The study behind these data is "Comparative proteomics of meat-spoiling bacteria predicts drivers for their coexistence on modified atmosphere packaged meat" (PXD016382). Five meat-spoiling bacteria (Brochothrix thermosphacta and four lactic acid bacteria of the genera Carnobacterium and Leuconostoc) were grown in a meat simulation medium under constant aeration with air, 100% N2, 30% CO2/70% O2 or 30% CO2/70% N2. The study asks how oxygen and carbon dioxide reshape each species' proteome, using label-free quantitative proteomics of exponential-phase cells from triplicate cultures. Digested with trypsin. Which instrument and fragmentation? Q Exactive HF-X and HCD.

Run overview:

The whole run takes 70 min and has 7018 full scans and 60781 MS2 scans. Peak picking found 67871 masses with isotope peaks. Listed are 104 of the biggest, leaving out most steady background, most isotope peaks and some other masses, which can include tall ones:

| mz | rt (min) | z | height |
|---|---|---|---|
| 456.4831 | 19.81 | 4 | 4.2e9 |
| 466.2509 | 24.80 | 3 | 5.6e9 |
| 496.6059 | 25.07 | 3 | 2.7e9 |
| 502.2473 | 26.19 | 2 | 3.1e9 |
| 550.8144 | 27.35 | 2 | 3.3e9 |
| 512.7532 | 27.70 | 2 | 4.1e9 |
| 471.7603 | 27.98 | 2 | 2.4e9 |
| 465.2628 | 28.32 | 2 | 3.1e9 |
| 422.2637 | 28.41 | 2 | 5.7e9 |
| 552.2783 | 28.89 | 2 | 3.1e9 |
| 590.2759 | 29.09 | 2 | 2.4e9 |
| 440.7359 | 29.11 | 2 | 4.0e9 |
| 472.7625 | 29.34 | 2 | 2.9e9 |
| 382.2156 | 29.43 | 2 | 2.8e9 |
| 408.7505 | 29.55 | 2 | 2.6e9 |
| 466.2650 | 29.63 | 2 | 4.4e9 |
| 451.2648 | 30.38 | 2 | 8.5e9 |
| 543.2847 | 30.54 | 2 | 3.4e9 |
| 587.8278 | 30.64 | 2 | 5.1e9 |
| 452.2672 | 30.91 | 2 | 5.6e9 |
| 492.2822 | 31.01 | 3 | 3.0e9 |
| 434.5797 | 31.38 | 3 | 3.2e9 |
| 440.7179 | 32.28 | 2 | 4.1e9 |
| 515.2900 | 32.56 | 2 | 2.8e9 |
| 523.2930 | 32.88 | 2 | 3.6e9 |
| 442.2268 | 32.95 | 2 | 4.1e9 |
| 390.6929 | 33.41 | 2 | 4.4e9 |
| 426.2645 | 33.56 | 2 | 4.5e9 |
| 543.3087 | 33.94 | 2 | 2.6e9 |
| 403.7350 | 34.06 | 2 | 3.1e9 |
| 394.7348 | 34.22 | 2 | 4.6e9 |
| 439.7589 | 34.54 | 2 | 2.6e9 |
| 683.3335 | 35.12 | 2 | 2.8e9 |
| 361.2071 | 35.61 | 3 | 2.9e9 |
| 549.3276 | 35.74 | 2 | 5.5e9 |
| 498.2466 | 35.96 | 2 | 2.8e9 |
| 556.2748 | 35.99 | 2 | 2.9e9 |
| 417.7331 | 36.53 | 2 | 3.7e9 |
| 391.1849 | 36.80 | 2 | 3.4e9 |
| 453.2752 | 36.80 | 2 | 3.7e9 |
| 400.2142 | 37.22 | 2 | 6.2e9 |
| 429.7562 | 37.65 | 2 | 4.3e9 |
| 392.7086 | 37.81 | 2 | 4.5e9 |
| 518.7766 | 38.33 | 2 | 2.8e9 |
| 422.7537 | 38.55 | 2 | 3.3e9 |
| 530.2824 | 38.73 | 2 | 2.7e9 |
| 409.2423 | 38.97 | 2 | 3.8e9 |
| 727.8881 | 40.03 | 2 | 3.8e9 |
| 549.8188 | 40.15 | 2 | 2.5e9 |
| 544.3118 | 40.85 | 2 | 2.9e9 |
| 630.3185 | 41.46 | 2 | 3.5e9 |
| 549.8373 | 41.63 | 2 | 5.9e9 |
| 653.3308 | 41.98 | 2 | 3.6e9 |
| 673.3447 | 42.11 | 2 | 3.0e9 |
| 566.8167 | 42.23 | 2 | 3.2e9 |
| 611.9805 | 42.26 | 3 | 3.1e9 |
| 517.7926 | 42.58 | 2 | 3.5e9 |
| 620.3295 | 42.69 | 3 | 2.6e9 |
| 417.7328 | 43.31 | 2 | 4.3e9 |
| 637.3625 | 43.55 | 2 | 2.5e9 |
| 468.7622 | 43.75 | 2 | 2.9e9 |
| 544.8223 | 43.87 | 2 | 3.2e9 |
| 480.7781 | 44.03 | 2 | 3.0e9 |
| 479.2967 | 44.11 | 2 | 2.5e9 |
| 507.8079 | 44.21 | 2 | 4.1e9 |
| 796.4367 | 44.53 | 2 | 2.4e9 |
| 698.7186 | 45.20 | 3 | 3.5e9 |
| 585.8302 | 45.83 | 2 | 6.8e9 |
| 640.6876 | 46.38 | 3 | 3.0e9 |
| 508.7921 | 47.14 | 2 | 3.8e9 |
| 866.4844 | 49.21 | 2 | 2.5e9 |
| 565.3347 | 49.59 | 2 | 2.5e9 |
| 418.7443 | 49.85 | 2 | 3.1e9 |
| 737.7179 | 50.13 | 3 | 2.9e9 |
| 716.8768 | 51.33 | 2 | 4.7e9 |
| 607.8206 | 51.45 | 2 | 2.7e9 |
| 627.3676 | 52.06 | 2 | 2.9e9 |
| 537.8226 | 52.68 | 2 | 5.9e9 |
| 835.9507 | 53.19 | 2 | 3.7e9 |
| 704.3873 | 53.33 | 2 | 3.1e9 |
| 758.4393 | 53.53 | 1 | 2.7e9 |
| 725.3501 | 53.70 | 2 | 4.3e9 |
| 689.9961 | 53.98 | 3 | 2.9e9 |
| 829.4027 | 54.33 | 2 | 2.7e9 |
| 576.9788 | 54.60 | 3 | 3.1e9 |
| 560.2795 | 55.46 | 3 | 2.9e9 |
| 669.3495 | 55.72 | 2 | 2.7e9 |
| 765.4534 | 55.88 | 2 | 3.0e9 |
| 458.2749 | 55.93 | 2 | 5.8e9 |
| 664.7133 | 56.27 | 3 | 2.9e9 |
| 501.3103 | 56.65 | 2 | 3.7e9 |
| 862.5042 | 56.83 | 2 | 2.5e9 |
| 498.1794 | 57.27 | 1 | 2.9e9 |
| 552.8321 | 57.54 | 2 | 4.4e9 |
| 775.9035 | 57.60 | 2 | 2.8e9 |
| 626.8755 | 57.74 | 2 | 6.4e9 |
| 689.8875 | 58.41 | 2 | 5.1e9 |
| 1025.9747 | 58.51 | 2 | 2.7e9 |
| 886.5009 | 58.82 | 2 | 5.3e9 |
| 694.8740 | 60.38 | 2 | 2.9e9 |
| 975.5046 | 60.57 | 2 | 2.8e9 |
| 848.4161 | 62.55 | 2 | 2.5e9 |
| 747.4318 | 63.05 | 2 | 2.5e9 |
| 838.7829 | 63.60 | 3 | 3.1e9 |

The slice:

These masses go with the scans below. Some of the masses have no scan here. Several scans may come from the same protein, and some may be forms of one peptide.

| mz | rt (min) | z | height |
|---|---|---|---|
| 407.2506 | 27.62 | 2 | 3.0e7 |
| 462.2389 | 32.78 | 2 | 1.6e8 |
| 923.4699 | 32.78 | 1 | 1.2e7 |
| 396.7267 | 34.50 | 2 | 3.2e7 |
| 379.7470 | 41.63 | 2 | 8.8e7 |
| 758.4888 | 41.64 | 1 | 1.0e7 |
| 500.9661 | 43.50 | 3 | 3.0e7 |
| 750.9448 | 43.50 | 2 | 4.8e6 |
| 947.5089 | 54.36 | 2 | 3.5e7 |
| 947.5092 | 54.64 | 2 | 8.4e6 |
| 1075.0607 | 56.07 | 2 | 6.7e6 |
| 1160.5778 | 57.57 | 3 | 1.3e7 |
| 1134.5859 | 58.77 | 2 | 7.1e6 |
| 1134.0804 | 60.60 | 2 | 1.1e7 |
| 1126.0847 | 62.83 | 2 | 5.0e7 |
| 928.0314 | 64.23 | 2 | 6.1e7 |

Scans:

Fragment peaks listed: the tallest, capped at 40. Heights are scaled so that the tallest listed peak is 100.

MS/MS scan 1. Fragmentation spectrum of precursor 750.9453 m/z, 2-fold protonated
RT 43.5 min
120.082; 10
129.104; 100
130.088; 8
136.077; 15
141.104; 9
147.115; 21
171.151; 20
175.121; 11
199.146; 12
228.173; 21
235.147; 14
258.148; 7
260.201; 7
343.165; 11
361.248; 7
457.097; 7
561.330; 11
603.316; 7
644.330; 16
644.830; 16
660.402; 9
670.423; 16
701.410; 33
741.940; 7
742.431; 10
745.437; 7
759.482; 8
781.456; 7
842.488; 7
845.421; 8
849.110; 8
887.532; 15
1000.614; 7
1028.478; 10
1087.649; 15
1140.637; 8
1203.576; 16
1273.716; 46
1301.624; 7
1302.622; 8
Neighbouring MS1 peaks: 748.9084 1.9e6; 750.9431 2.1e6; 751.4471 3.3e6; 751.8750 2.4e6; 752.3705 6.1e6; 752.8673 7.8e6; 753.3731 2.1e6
Candidate sequences:
1. VKGESIQVVAETIK 0.99
Source protein: UPF0210 protein KII88_06335 (KII88_06335, A0AB35FZI2)
Marked peaks:
m/z 129.104: y1-H2O
m/z 1273.716: y12
m/z 701.410: y13²⁺
m/z 228.173: b2
m/z 147.115: y1
m/z 1087.649: y10
m/z 887.532: y8
m/z 561.330: y5
m/z 742.431: parent-NH3²⁺
m/z 660.402: y6
m/z 1140.637: b11
m/z 130.088: y1-NH3
m/z 361.248: y3
m/z 1000.614: y9
m/z 741.940: parent-H2O²⁺
m/z 260.201: y2

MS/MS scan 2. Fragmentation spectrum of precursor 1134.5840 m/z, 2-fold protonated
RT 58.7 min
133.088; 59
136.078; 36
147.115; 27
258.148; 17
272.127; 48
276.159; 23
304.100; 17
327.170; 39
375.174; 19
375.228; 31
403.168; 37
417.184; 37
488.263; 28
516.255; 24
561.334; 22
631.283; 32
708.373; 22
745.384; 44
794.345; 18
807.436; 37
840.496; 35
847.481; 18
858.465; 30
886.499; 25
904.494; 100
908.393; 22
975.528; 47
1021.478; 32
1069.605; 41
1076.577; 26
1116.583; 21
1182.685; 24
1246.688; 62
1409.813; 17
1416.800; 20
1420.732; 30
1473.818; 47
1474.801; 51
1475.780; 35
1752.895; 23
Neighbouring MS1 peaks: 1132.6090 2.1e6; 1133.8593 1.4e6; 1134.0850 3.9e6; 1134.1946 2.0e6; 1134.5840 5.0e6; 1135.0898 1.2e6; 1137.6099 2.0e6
Candidate sequences:
1. VGDMIDYGGLLGTAPVM[+15.9949]SVVEK as its M+1 isotope 0.99
Source protein: UPF0210 protein KII88_06335 (KII88_06335, A0AB35FZI2)
Marked peaks:
m/z 904.494: y8
m/z 1246.688: y12
m/z 272.127: b3
m/z 1473.818: y15
m/z 975.528: y9
m/z 1069.605: y11-CH4SO
m/z 327.170: internal-GTAP
m/z 417.184: internal-GDMI
m/z 807.436: y7
m/z 403.168: b4
m/z 136.078: immonium Y
m/z 840.496: y8-CH4SO
m/z 631.283: b6
m/z 1021.478: b10
m/z 375.228: y3
m/z 488.263: a5
m/z 147.115: y1
m/z 1076.577: y10
m/z 516.255: b5
m/z 1182.685: y12-CH4SO
m/z 276.159: y2
m/z 561.334: y5
m/z 708.373: y6
m/z 908.393: b9
m/z 1116.583: y11-NH3
m/z 1416.800: y14
m/z 375.174: a4
m/z 794.345: b7
m/z 304.100: internal-GDM
m/z 258.148: y2-H2O
m/z 1409.813: y15-CH4SO

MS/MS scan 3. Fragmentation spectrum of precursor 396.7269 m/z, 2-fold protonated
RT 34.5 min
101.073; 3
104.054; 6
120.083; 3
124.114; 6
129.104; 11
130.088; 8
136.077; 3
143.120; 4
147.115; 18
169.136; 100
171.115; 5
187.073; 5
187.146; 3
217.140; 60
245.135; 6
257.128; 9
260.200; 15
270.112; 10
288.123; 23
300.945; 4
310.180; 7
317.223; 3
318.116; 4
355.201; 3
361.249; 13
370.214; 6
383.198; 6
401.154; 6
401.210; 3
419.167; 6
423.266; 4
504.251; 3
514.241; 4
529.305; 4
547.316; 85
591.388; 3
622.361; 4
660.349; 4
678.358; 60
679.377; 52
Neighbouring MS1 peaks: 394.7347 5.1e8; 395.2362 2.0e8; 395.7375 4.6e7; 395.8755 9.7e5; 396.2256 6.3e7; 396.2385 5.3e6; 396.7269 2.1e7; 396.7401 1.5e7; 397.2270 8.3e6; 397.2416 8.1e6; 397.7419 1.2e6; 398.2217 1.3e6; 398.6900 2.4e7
Candidate sequences:
1. LMGETIK as its M+1 isotope 0.99
Source protein: UPF0210 protein KII88_06335 (KII88_06335, A0AB35FZI2)
Marked peaks:
m/z 547.316: y5
m/z 217.140: a2
m/z 678.358: y6
m/z 288.123: internal-GET
m/z 147.115: y1
m/z 260.200: y2
m/z 361.249: y3
m/z 129.104: y1-H2O
m/z 270.112: internal-GET-H2O
m/z 130.088: y1-NH3
m/z 419.167: internal-MGET
m/z 104.054: immonium M
m/z 245.135: b2
m/z 187.073: internal-GE
m/z 514.241: b5-H2O
m/z 529.305: y5-H2O
m/z 660.349: y6-H2O
m/z 318.116: internal-MGE
m/z 401.210: internal-GETI

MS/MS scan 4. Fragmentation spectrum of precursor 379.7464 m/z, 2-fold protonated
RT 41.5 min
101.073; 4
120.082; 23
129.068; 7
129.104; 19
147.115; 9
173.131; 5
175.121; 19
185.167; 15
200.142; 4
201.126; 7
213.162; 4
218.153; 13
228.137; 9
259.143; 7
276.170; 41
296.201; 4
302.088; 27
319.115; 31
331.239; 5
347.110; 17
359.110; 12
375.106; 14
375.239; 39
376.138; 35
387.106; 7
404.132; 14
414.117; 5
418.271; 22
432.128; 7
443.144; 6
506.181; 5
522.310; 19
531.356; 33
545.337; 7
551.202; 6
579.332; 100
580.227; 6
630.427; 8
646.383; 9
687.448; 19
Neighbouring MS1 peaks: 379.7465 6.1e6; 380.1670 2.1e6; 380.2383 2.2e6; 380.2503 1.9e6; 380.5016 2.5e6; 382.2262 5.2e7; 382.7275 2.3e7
Candidate sequences:
1. AGVLSLAK 0.99
Source protein: UPF0210 protein KII88_06335 (KII88_06335, A0AB35FZI2)
Marked peaks:
m/z 531.356: y5
m/z 418.271: y4
m/z 687.448: y7
m/z 129.104: y1-H2O
m/z 218.153: y2
m/z 147.115: y1
m/z 228.137: b3
m/z 630.427: y6
m/z 129.068: b2
m/z 201.126: y2-NH3
m/z 331.239: y3
m/z 200.142: a3
m/z 101.073: a2

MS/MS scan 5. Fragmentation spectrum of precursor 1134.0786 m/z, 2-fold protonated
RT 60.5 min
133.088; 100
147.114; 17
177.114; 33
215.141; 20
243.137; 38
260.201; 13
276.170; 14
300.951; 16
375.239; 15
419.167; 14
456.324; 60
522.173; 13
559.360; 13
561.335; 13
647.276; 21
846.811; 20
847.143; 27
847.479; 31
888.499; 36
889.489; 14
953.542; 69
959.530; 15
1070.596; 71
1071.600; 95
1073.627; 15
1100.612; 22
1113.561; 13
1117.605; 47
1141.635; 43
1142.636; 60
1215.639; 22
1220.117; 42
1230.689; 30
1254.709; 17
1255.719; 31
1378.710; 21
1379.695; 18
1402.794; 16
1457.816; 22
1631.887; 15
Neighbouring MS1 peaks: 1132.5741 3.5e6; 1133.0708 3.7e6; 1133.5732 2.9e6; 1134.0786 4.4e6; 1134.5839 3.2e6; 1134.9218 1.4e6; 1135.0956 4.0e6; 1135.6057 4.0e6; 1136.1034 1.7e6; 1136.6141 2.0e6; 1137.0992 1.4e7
Candidate sequences:
1. VGDM[+15.9949]IDYGGLLGTAPVMSVVEK 0.90
Source protein: UPF0210 protein KII88_06335 (KII88_06335, A0AB35FZI2)
Marked peaks:
m/z 1117.605: y11
m/z 888.499: y8
m/z 1230.689: y12
m/z 1457.816: y15
m/z 647.276: b6
m/z 147.114: y1
m/z 959.530: y9
m/z 419.167: b4
m/z 561.335: y5
Likely also present: MNEM[+15.9949]INNFIAPGLEDLAVTR, charge 2, m/z 1132.57; its peaks: y2 276.170, y3 375.239, b4 522.173, y5 559.360, y10 1070.596, y11 1141.635

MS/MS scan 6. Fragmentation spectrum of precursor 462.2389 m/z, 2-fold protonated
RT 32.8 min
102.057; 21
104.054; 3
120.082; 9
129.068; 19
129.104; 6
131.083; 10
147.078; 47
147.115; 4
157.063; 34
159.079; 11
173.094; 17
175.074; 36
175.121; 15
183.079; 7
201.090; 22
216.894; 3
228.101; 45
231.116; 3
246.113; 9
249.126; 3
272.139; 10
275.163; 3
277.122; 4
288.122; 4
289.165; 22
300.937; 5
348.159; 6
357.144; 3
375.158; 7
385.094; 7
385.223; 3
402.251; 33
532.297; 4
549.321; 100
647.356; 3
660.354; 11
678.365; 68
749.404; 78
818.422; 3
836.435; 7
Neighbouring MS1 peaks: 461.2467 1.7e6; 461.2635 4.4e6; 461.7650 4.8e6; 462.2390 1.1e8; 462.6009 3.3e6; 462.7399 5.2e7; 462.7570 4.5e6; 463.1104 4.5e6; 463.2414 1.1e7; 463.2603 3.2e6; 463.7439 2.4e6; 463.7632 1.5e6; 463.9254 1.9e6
Candidate sequences:
1. SSAEFINR 0.99
Source protein: UPF0210 protein KII88_06335 (KII88_06335, A0AB35FZI2)
Marked peaks:
m/z 549.321: y4
m/z 749.404: y6
m/z 678.365: y5
m/z 147.078: a2
m/z 228.101: b3-H2O
m/z 175.074: b2
m/z 157.063: b2-H2O
m/z 402.251: y3
m/z 289.165: y2
m/z 201.090: internal-AE
m/z 102.057: immonium E
m/z 173.094: internal-AE-CO
m/z 175.121: y1
m/z 159.079: internal-SA
m/z 660.354: y5-H2O
m/z 131.083: internal-SA-CO
m/z 272.139: y2-NH3
m/z 120.082: immonium F
m/z 246.113: b3
m/z 836.435: y7
m/z 183.079: internal-AE-H2O
m/z 375.158: b4
m/z 348.159: internal-AEF
m/z 288.122: internal-SAE
m/z 532.297: y4-NH3
m/z 277.122: internal-EF
m/z 385.223: y3-NH3
m/z 275.163: y4²⁺
m/z 357.144: b4-H2O
m/z 249.126: internal-EF-CO
m/z 818.422: y7-H2O

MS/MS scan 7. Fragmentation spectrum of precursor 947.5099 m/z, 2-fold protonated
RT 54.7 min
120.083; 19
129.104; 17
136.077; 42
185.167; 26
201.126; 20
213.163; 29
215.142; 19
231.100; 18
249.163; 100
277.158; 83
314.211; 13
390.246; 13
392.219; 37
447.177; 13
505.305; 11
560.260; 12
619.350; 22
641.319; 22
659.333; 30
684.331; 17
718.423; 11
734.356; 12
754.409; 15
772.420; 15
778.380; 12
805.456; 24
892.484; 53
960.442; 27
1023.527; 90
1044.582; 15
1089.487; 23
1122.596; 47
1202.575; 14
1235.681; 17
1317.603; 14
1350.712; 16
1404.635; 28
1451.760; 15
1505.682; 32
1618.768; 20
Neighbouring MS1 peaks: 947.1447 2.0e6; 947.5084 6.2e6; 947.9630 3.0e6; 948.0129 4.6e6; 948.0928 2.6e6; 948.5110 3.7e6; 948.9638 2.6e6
Candidate sequences:
1. VLTETDLVMSSVNIGSTK 0.99
Source protein: UPF0210 protein KII88_06335 (KII88_06335, A0AB35FZI2)
Marked peaks:
m/z 1023.527: y10
m/z 892.484: y9
m/z 1122.596: y11
m/z 392.219: y4
m/z 659.333: b6
m/z 213.163: b2
m/z 185.167: a2
m/z 805.456: y8
m/z 619.350: y6
m/z 641.319: b6-H2O
m/z 215.142: internal-LT
m/z 231.100: internal-TE
m/z 1235.681: y12
m/z 129.104: y1-H2O
m/z 1350.712: y13
m/z 772.420: b7
m/z 754.409: b7-H2O
m/z 1451.760: y14
m/z 447.177: internal-TETD
m/z 314.211: b3
m/z 718.423: y7
m/z 505.305: y5
Likely also present: YILTSDLEFETSYGEK, charge 2, m/z 947.96; its peaks: b2 277.158, b3 390.246, y6 684.331, y8 960.442, y9 1089.487, y10 1202.575, y11 1317.603, y12 1404.635, y13 1505.682, y14 1618.768

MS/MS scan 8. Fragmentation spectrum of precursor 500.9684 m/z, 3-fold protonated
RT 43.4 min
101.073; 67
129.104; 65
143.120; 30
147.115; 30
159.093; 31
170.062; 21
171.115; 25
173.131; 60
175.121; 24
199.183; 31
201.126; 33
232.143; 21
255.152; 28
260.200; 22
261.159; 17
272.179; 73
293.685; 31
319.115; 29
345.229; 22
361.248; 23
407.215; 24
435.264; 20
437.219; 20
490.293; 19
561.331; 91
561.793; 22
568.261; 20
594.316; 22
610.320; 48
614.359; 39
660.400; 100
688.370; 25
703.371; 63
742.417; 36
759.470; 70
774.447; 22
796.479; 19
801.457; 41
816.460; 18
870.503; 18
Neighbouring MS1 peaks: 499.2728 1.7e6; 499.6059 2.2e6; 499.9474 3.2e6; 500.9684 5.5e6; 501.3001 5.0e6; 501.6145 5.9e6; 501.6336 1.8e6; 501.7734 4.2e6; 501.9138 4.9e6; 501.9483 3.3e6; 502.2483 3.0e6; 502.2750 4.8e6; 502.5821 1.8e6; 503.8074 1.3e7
The same neutral mass as scan 1, at another charge and at about the same time. Shared peaks include that scan's y1, y2, y3, y5 and y6.
Candidate sequences:
1. VKGESIQVVAETIK 0.99
Source protein: UPF0210 protein KII88_06335 (KII88_06335, A0AB35FZI2)
Marked peaks:
m/z 660.400: y6
m/z 561.331: y5
m/z 759.470: y7
m/z 101.073: immonium Q
m/z 129.104: y1-H2O
m/z 614.359: b6
m/z 742.417: b7
m/z 147.115: y1
m/z 361.248: y3
m/z 260.200: y2
m/z 435.264: y8-H2O²⁺
m/z 490.293: y4
m/z 870.503: y8-NH3

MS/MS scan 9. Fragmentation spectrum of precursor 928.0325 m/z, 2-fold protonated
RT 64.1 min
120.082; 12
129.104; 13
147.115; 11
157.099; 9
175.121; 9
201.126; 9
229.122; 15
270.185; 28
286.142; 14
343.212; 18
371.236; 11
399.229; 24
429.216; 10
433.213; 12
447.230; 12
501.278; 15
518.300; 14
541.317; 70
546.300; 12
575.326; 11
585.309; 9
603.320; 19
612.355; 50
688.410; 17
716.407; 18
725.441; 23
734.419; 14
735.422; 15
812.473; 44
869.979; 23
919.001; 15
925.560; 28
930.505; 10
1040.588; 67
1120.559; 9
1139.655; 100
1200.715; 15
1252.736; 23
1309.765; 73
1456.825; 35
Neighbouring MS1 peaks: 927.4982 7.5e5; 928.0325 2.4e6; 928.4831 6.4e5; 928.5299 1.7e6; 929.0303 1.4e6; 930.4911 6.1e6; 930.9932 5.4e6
Candidate sequences:
1. LGVEFGIVDLSLAPTPAR 0.99
Source protein: UPF0210 protein KII88_06335 (KII88_06335, A0AB35FZI2)
Marked peaks:
m/z 1139.655: y11
m/z 1309.765: y13
m/z 541.317: y5
m/z 1040.588: y10
m/z 612.355: y6
m/z 812.473: y8
m/z 1456.825: y14
m/z 270.185: b3
m/z 925.560: y9
m/z 399.229: b4
m/z 725.441: y7
m/z 1252.736: y12
m/z 603.320: b6
m/z 716.407: b7
m/z 343.212: y3
m/z 688.410: a7
m/z 229.122: internal-VE
m/z 286.142: internal-GVE
m/z 518.300: a5
m/z 129.104: internal-GV-CO
m/z 120.082: immonium F
m/z 546.300: b5
m/z 447.230: internal-EFGI
m/z 433.213: internal-GVEF
m/z 371.236: a4
m/z 575.326: a6
m/z 930.505: b9
m/z 175.121: y1
m/z 157.099: internal-GV
m/z 201.126: internal-LS
m/z 585.309: b6-H2O

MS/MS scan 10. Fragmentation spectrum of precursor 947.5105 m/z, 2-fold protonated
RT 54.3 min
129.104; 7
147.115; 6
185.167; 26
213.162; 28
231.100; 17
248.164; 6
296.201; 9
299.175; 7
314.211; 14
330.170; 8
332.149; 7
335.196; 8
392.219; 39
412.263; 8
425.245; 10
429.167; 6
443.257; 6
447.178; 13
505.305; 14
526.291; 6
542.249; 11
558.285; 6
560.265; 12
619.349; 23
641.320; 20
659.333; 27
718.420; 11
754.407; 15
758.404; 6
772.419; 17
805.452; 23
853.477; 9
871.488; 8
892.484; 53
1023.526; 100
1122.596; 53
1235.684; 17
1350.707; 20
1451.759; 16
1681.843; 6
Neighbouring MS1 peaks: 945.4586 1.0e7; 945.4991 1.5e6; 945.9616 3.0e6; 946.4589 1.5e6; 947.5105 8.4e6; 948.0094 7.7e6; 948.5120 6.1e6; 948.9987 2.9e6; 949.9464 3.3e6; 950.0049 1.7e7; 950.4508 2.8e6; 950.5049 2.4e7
The same precursor as scan 7 and at about the same time. The peaks in common include that scan's y7, y8, y9, y10, y11, y12, y13 and y14.
Candidate sequences:
1. VLTETDLVMSSVNIGSTK 0.99
Source protein: UPF0210 protein KII88_06335 (KII88_06335, A0AB35FZI2)
Marked peaks:
m/z 1023.526: y10
m/z 892.484: y9
m/z 1122.596: y11
m/z 392.219: y4
m/z 213.162: b2
m/z 659.333: b6
m/z 185.167: a2
m/z 805.452: y8
m/z 619.349: y6
m/z 641.320: b6-H2O
m/z 1350.707: y13
m/z 1235.684: y12
m/z 231.100: internal-TE
m/z 772.419: b7
m/z 1451.759: y14
m/z 754.407: b7-H2O
m/z 314.211: b3
m/z 505.305: y5
m/z 447.178: internal-TETD
m/z 718.420: y7
m/z 425.245: b4-H2O
m/z 296.201: b3-H2O
m/z 853.477: b8-H2O
m/z 335.196: y3
m/z 871.488: b8
m/z 330.170: internal-TDL
m/z 332.149: internal-TET
m/z 129.104: y1-H2O
m/z 1681.843: y16
m/z 443.257: b4
m/z 147.115: y1
m/z 248.164: y2
m/z 526.291: b5-H2O

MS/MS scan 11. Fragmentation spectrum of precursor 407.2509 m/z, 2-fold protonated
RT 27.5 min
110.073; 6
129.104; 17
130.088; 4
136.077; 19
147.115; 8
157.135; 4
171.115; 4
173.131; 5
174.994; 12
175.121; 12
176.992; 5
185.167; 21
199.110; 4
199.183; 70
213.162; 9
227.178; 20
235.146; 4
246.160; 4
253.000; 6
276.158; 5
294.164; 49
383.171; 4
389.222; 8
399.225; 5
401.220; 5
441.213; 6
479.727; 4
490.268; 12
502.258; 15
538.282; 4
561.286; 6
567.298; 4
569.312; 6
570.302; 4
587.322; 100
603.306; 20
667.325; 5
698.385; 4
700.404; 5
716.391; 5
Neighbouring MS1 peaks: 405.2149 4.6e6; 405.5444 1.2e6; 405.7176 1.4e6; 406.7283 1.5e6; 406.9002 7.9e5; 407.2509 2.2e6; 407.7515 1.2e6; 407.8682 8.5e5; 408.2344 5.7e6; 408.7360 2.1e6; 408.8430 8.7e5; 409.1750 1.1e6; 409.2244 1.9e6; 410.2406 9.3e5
Candidate sequences:
1. ILPTNGAK 0.99
Source protein: UPF0210 protein KII88_06335 (KII88_06335, A0AB35FZI2)
Marked peaks:
m/z 587.322: y6
m/z 199.183: a2
m/z 294.164: y6²⁺
m/z 227.178: b2
m/z 129.104: y1-H2O
m/z 490.268: y5
m/z 389.222: y4
m/z 147.115: y1
m/z 569.312: y6-H2O
m/z 441.213: internal-PTNGA
m/z 700.404: y7
m/z 199.110: internal-PT
m/z 130.088: y1-NH3
m/z 171.115: internal-PT-CO

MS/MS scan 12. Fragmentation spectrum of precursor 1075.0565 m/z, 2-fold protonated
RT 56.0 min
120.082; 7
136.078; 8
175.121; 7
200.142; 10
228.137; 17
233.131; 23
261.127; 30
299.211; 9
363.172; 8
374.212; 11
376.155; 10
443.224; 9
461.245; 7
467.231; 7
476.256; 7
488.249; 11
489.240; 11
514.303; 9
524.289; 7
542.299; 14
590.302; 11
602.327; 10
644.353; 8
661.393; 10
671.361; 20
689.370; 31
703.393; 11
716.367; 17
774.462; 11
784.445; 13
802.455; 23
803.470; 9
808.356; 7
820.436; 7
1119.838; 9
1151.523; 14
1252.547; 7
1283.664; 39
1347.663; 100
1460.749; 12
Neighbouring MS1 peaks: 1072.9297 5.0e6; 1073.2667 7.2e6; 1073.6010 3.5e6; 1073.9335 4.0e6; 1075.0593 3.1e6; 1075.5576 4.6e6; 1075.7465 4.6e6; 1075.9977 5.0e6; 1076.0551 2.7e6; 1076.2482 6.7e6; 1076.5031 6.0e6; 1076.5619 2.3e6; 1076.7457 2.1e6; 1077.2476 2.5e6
Candidate sequences:
1. VGGLSGAFIPVSEDAGM[+15.9949]IDAVK 0.60
Source protein: UPF0210 protein KII88_06335 (KII88_06335, A0AB35FZI2), if the peptide is right
Marked peaks:
m/z 1347.663: y13
m/z 1283.664: y13-CH4SO
m/z 689.370: b8
m/z 802.455: b9
m/z 671.361: b8-H2O
m/z 228.137: internal-GGL
m/z 542.299: b7
m/z 784.445: b9-H2O
m/z 1460.749: y14
m/z 774.462: a9
m/z 299.211: y3-H2O
m/z 514.303: a7
m/z 363.172: internal-SGAF
m/z 524.289: b7-H2O
m/z 820.436: y8
m/z 120.082: immonium F

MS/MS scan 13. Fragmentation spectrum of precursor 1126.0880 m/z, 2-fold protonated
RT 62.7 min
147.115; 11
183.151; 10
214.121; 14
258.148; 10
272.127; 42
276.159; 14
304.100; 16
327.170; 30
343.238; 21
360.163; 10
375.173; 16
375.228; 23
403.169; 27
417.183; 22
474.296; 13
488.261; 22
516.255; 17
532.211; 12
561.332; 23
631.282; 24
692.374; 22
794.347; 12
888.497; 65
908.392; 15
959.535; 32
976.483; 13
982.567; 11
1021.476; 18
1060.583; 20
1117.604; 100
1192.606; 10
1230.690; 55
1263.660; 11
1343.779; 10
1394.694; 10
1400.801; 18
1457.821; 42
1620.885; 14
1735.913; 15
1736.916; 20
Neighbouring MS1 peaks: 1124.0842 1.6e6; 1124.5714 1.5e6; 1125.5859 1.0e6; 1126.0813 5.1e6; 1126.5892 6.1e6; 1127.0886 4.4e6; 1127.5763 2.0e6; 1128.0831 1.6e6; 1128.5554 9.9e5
Against scan 5, the neutral mass is about 15.98 Da lighter. Shared peaks include that scan's y1, y5, y8, y9, y11, y12 and y15. Moved by the same mass: that scan's b6 to 631.282.
Candidate sequences:
1. VGDMIDYGGLLGTAPVMSVVEK 0.99
Source protein: UPF0210 protein KII88_06335 (KII88_06335, A0AB35FZI2)
Marked peaks:
m/z 1117.604: y11
m/z 888.497: y8
m/z 1230.690: y12
m/z 1457.821: y15
m/z 272.127: b3
m/z 959.535: y9
m/z 327.170: internal-GTAP
m/z 403.169: b4
m/z 631.282: b6
m/z 561.332: y5
m/z 375.228: y3
m/z 488.261: a5
m/z 692.374: y6
m/z 417.183: internal-GDMI
m/z 1060.583: y10
m/z 1736.916: y17 iso1
m/z 1021.476: b10
m/z 1400.801: y14
m/z 516.255: b5
m/z 304.100: internal-GDM
m/z 375.173: a4
m/z 1735.913: y17
m/z 908.392: b9
m/z 276.159: y2
m/z 1620.885: y16
m/z 474.296: y4
m/z 794.347: b7
m/z 147.115: y1
m/z 360.163: internal-DMI
m/z 1343.779: y13
m/z 258.148: y2-H2O

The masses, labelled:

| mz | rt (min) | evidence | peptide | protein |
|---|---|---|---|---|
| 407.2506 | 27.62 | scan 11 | ILPTNGAK | UPF0210 protein KII88_06335 (A0AB35FZI2) |
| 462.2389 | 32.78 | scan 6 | SSAEFINR | UPF0210 protein KII88_06335 (A0AB35FZI2) |
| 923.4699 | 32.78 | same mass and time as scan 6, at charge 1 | SSAEFINR | UPF0210 protein KII88_06335 (A0AB35FZI2) |
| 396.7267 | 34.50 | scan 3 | LMGETIK as its M+1 isotope | UPF0210 protein KII88_06335 (A0AB35FZI2) |
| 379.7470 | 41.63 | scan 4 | AGVLSLAK | UPF0210 protein KII88_06335 (A0AB35FZI2) |
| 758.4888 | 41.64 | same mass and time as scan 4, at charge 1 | AGVLSLAK | UPF0210 protein KII88_06335 (A0AB35FZI2) |
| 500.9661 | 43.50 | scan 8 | VKGESIQVVAETIK | UPF0210 protein KII88_06335 (A0AB35FZI2) |
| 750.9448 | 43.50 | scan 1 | VKGESIQVVAETIK | UPF0210 protein KII88_06335 (A0AB35FZI2) |
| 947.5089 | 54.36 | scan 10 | VLTETDLVMSSVNIGSTK | UPF0210 protein KII88_06335 (A0AB35FZI2) |
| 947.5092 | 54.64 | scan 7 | VLTETDLVMSSVNIGSTK | UPF0210 protein KII88_06335 (A0AB35FZI2) |
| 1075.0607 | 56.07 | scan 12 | VGGLSGAFIPVSEDAGM[+15.9949]IDAVK (uncertain) | UPF0210 protein KII88_06335 (A0AB35FZI2), if the peptide is right |
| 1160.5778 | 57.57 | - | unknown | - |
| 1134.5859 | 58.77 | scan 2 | VGDMIDYGGLLGTAPVM[+15.9949]SVVEK as its M+1 isotope | UPF0210 protein KII88_06335 (A0AB35FZI2) |
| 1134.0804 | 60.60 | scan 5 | VGDM[+15.9949]IDYGGLLGTAPVMSVVEK | UPF0210 protein KII88_06335 (A0AB35FZI2) |
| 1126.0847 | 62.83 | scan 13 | VGDMIDYGGLLGTAPVMSVVEK | UPF0210 protein KII88_06335 (A0AB35FZI2) |
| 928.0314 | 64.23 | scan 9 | LGVEFGIVDLSLAPTPAR | UPF0210 protein KII88_06335 (A0AB35FZI2) |

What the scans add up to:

- Scans 1, 2, 3, 4, 5, 6, 7, 8, 9, 10, 11 and 13: 8 peptides of UPF0210 protein KII88_06335 (KII88_06335, A0AB35FZI2). These scans cover residues 136-153, 163-169, 226-239, 260-277, 342-349 and 397-434 of its 447 residues. Scan 12 may belong here too.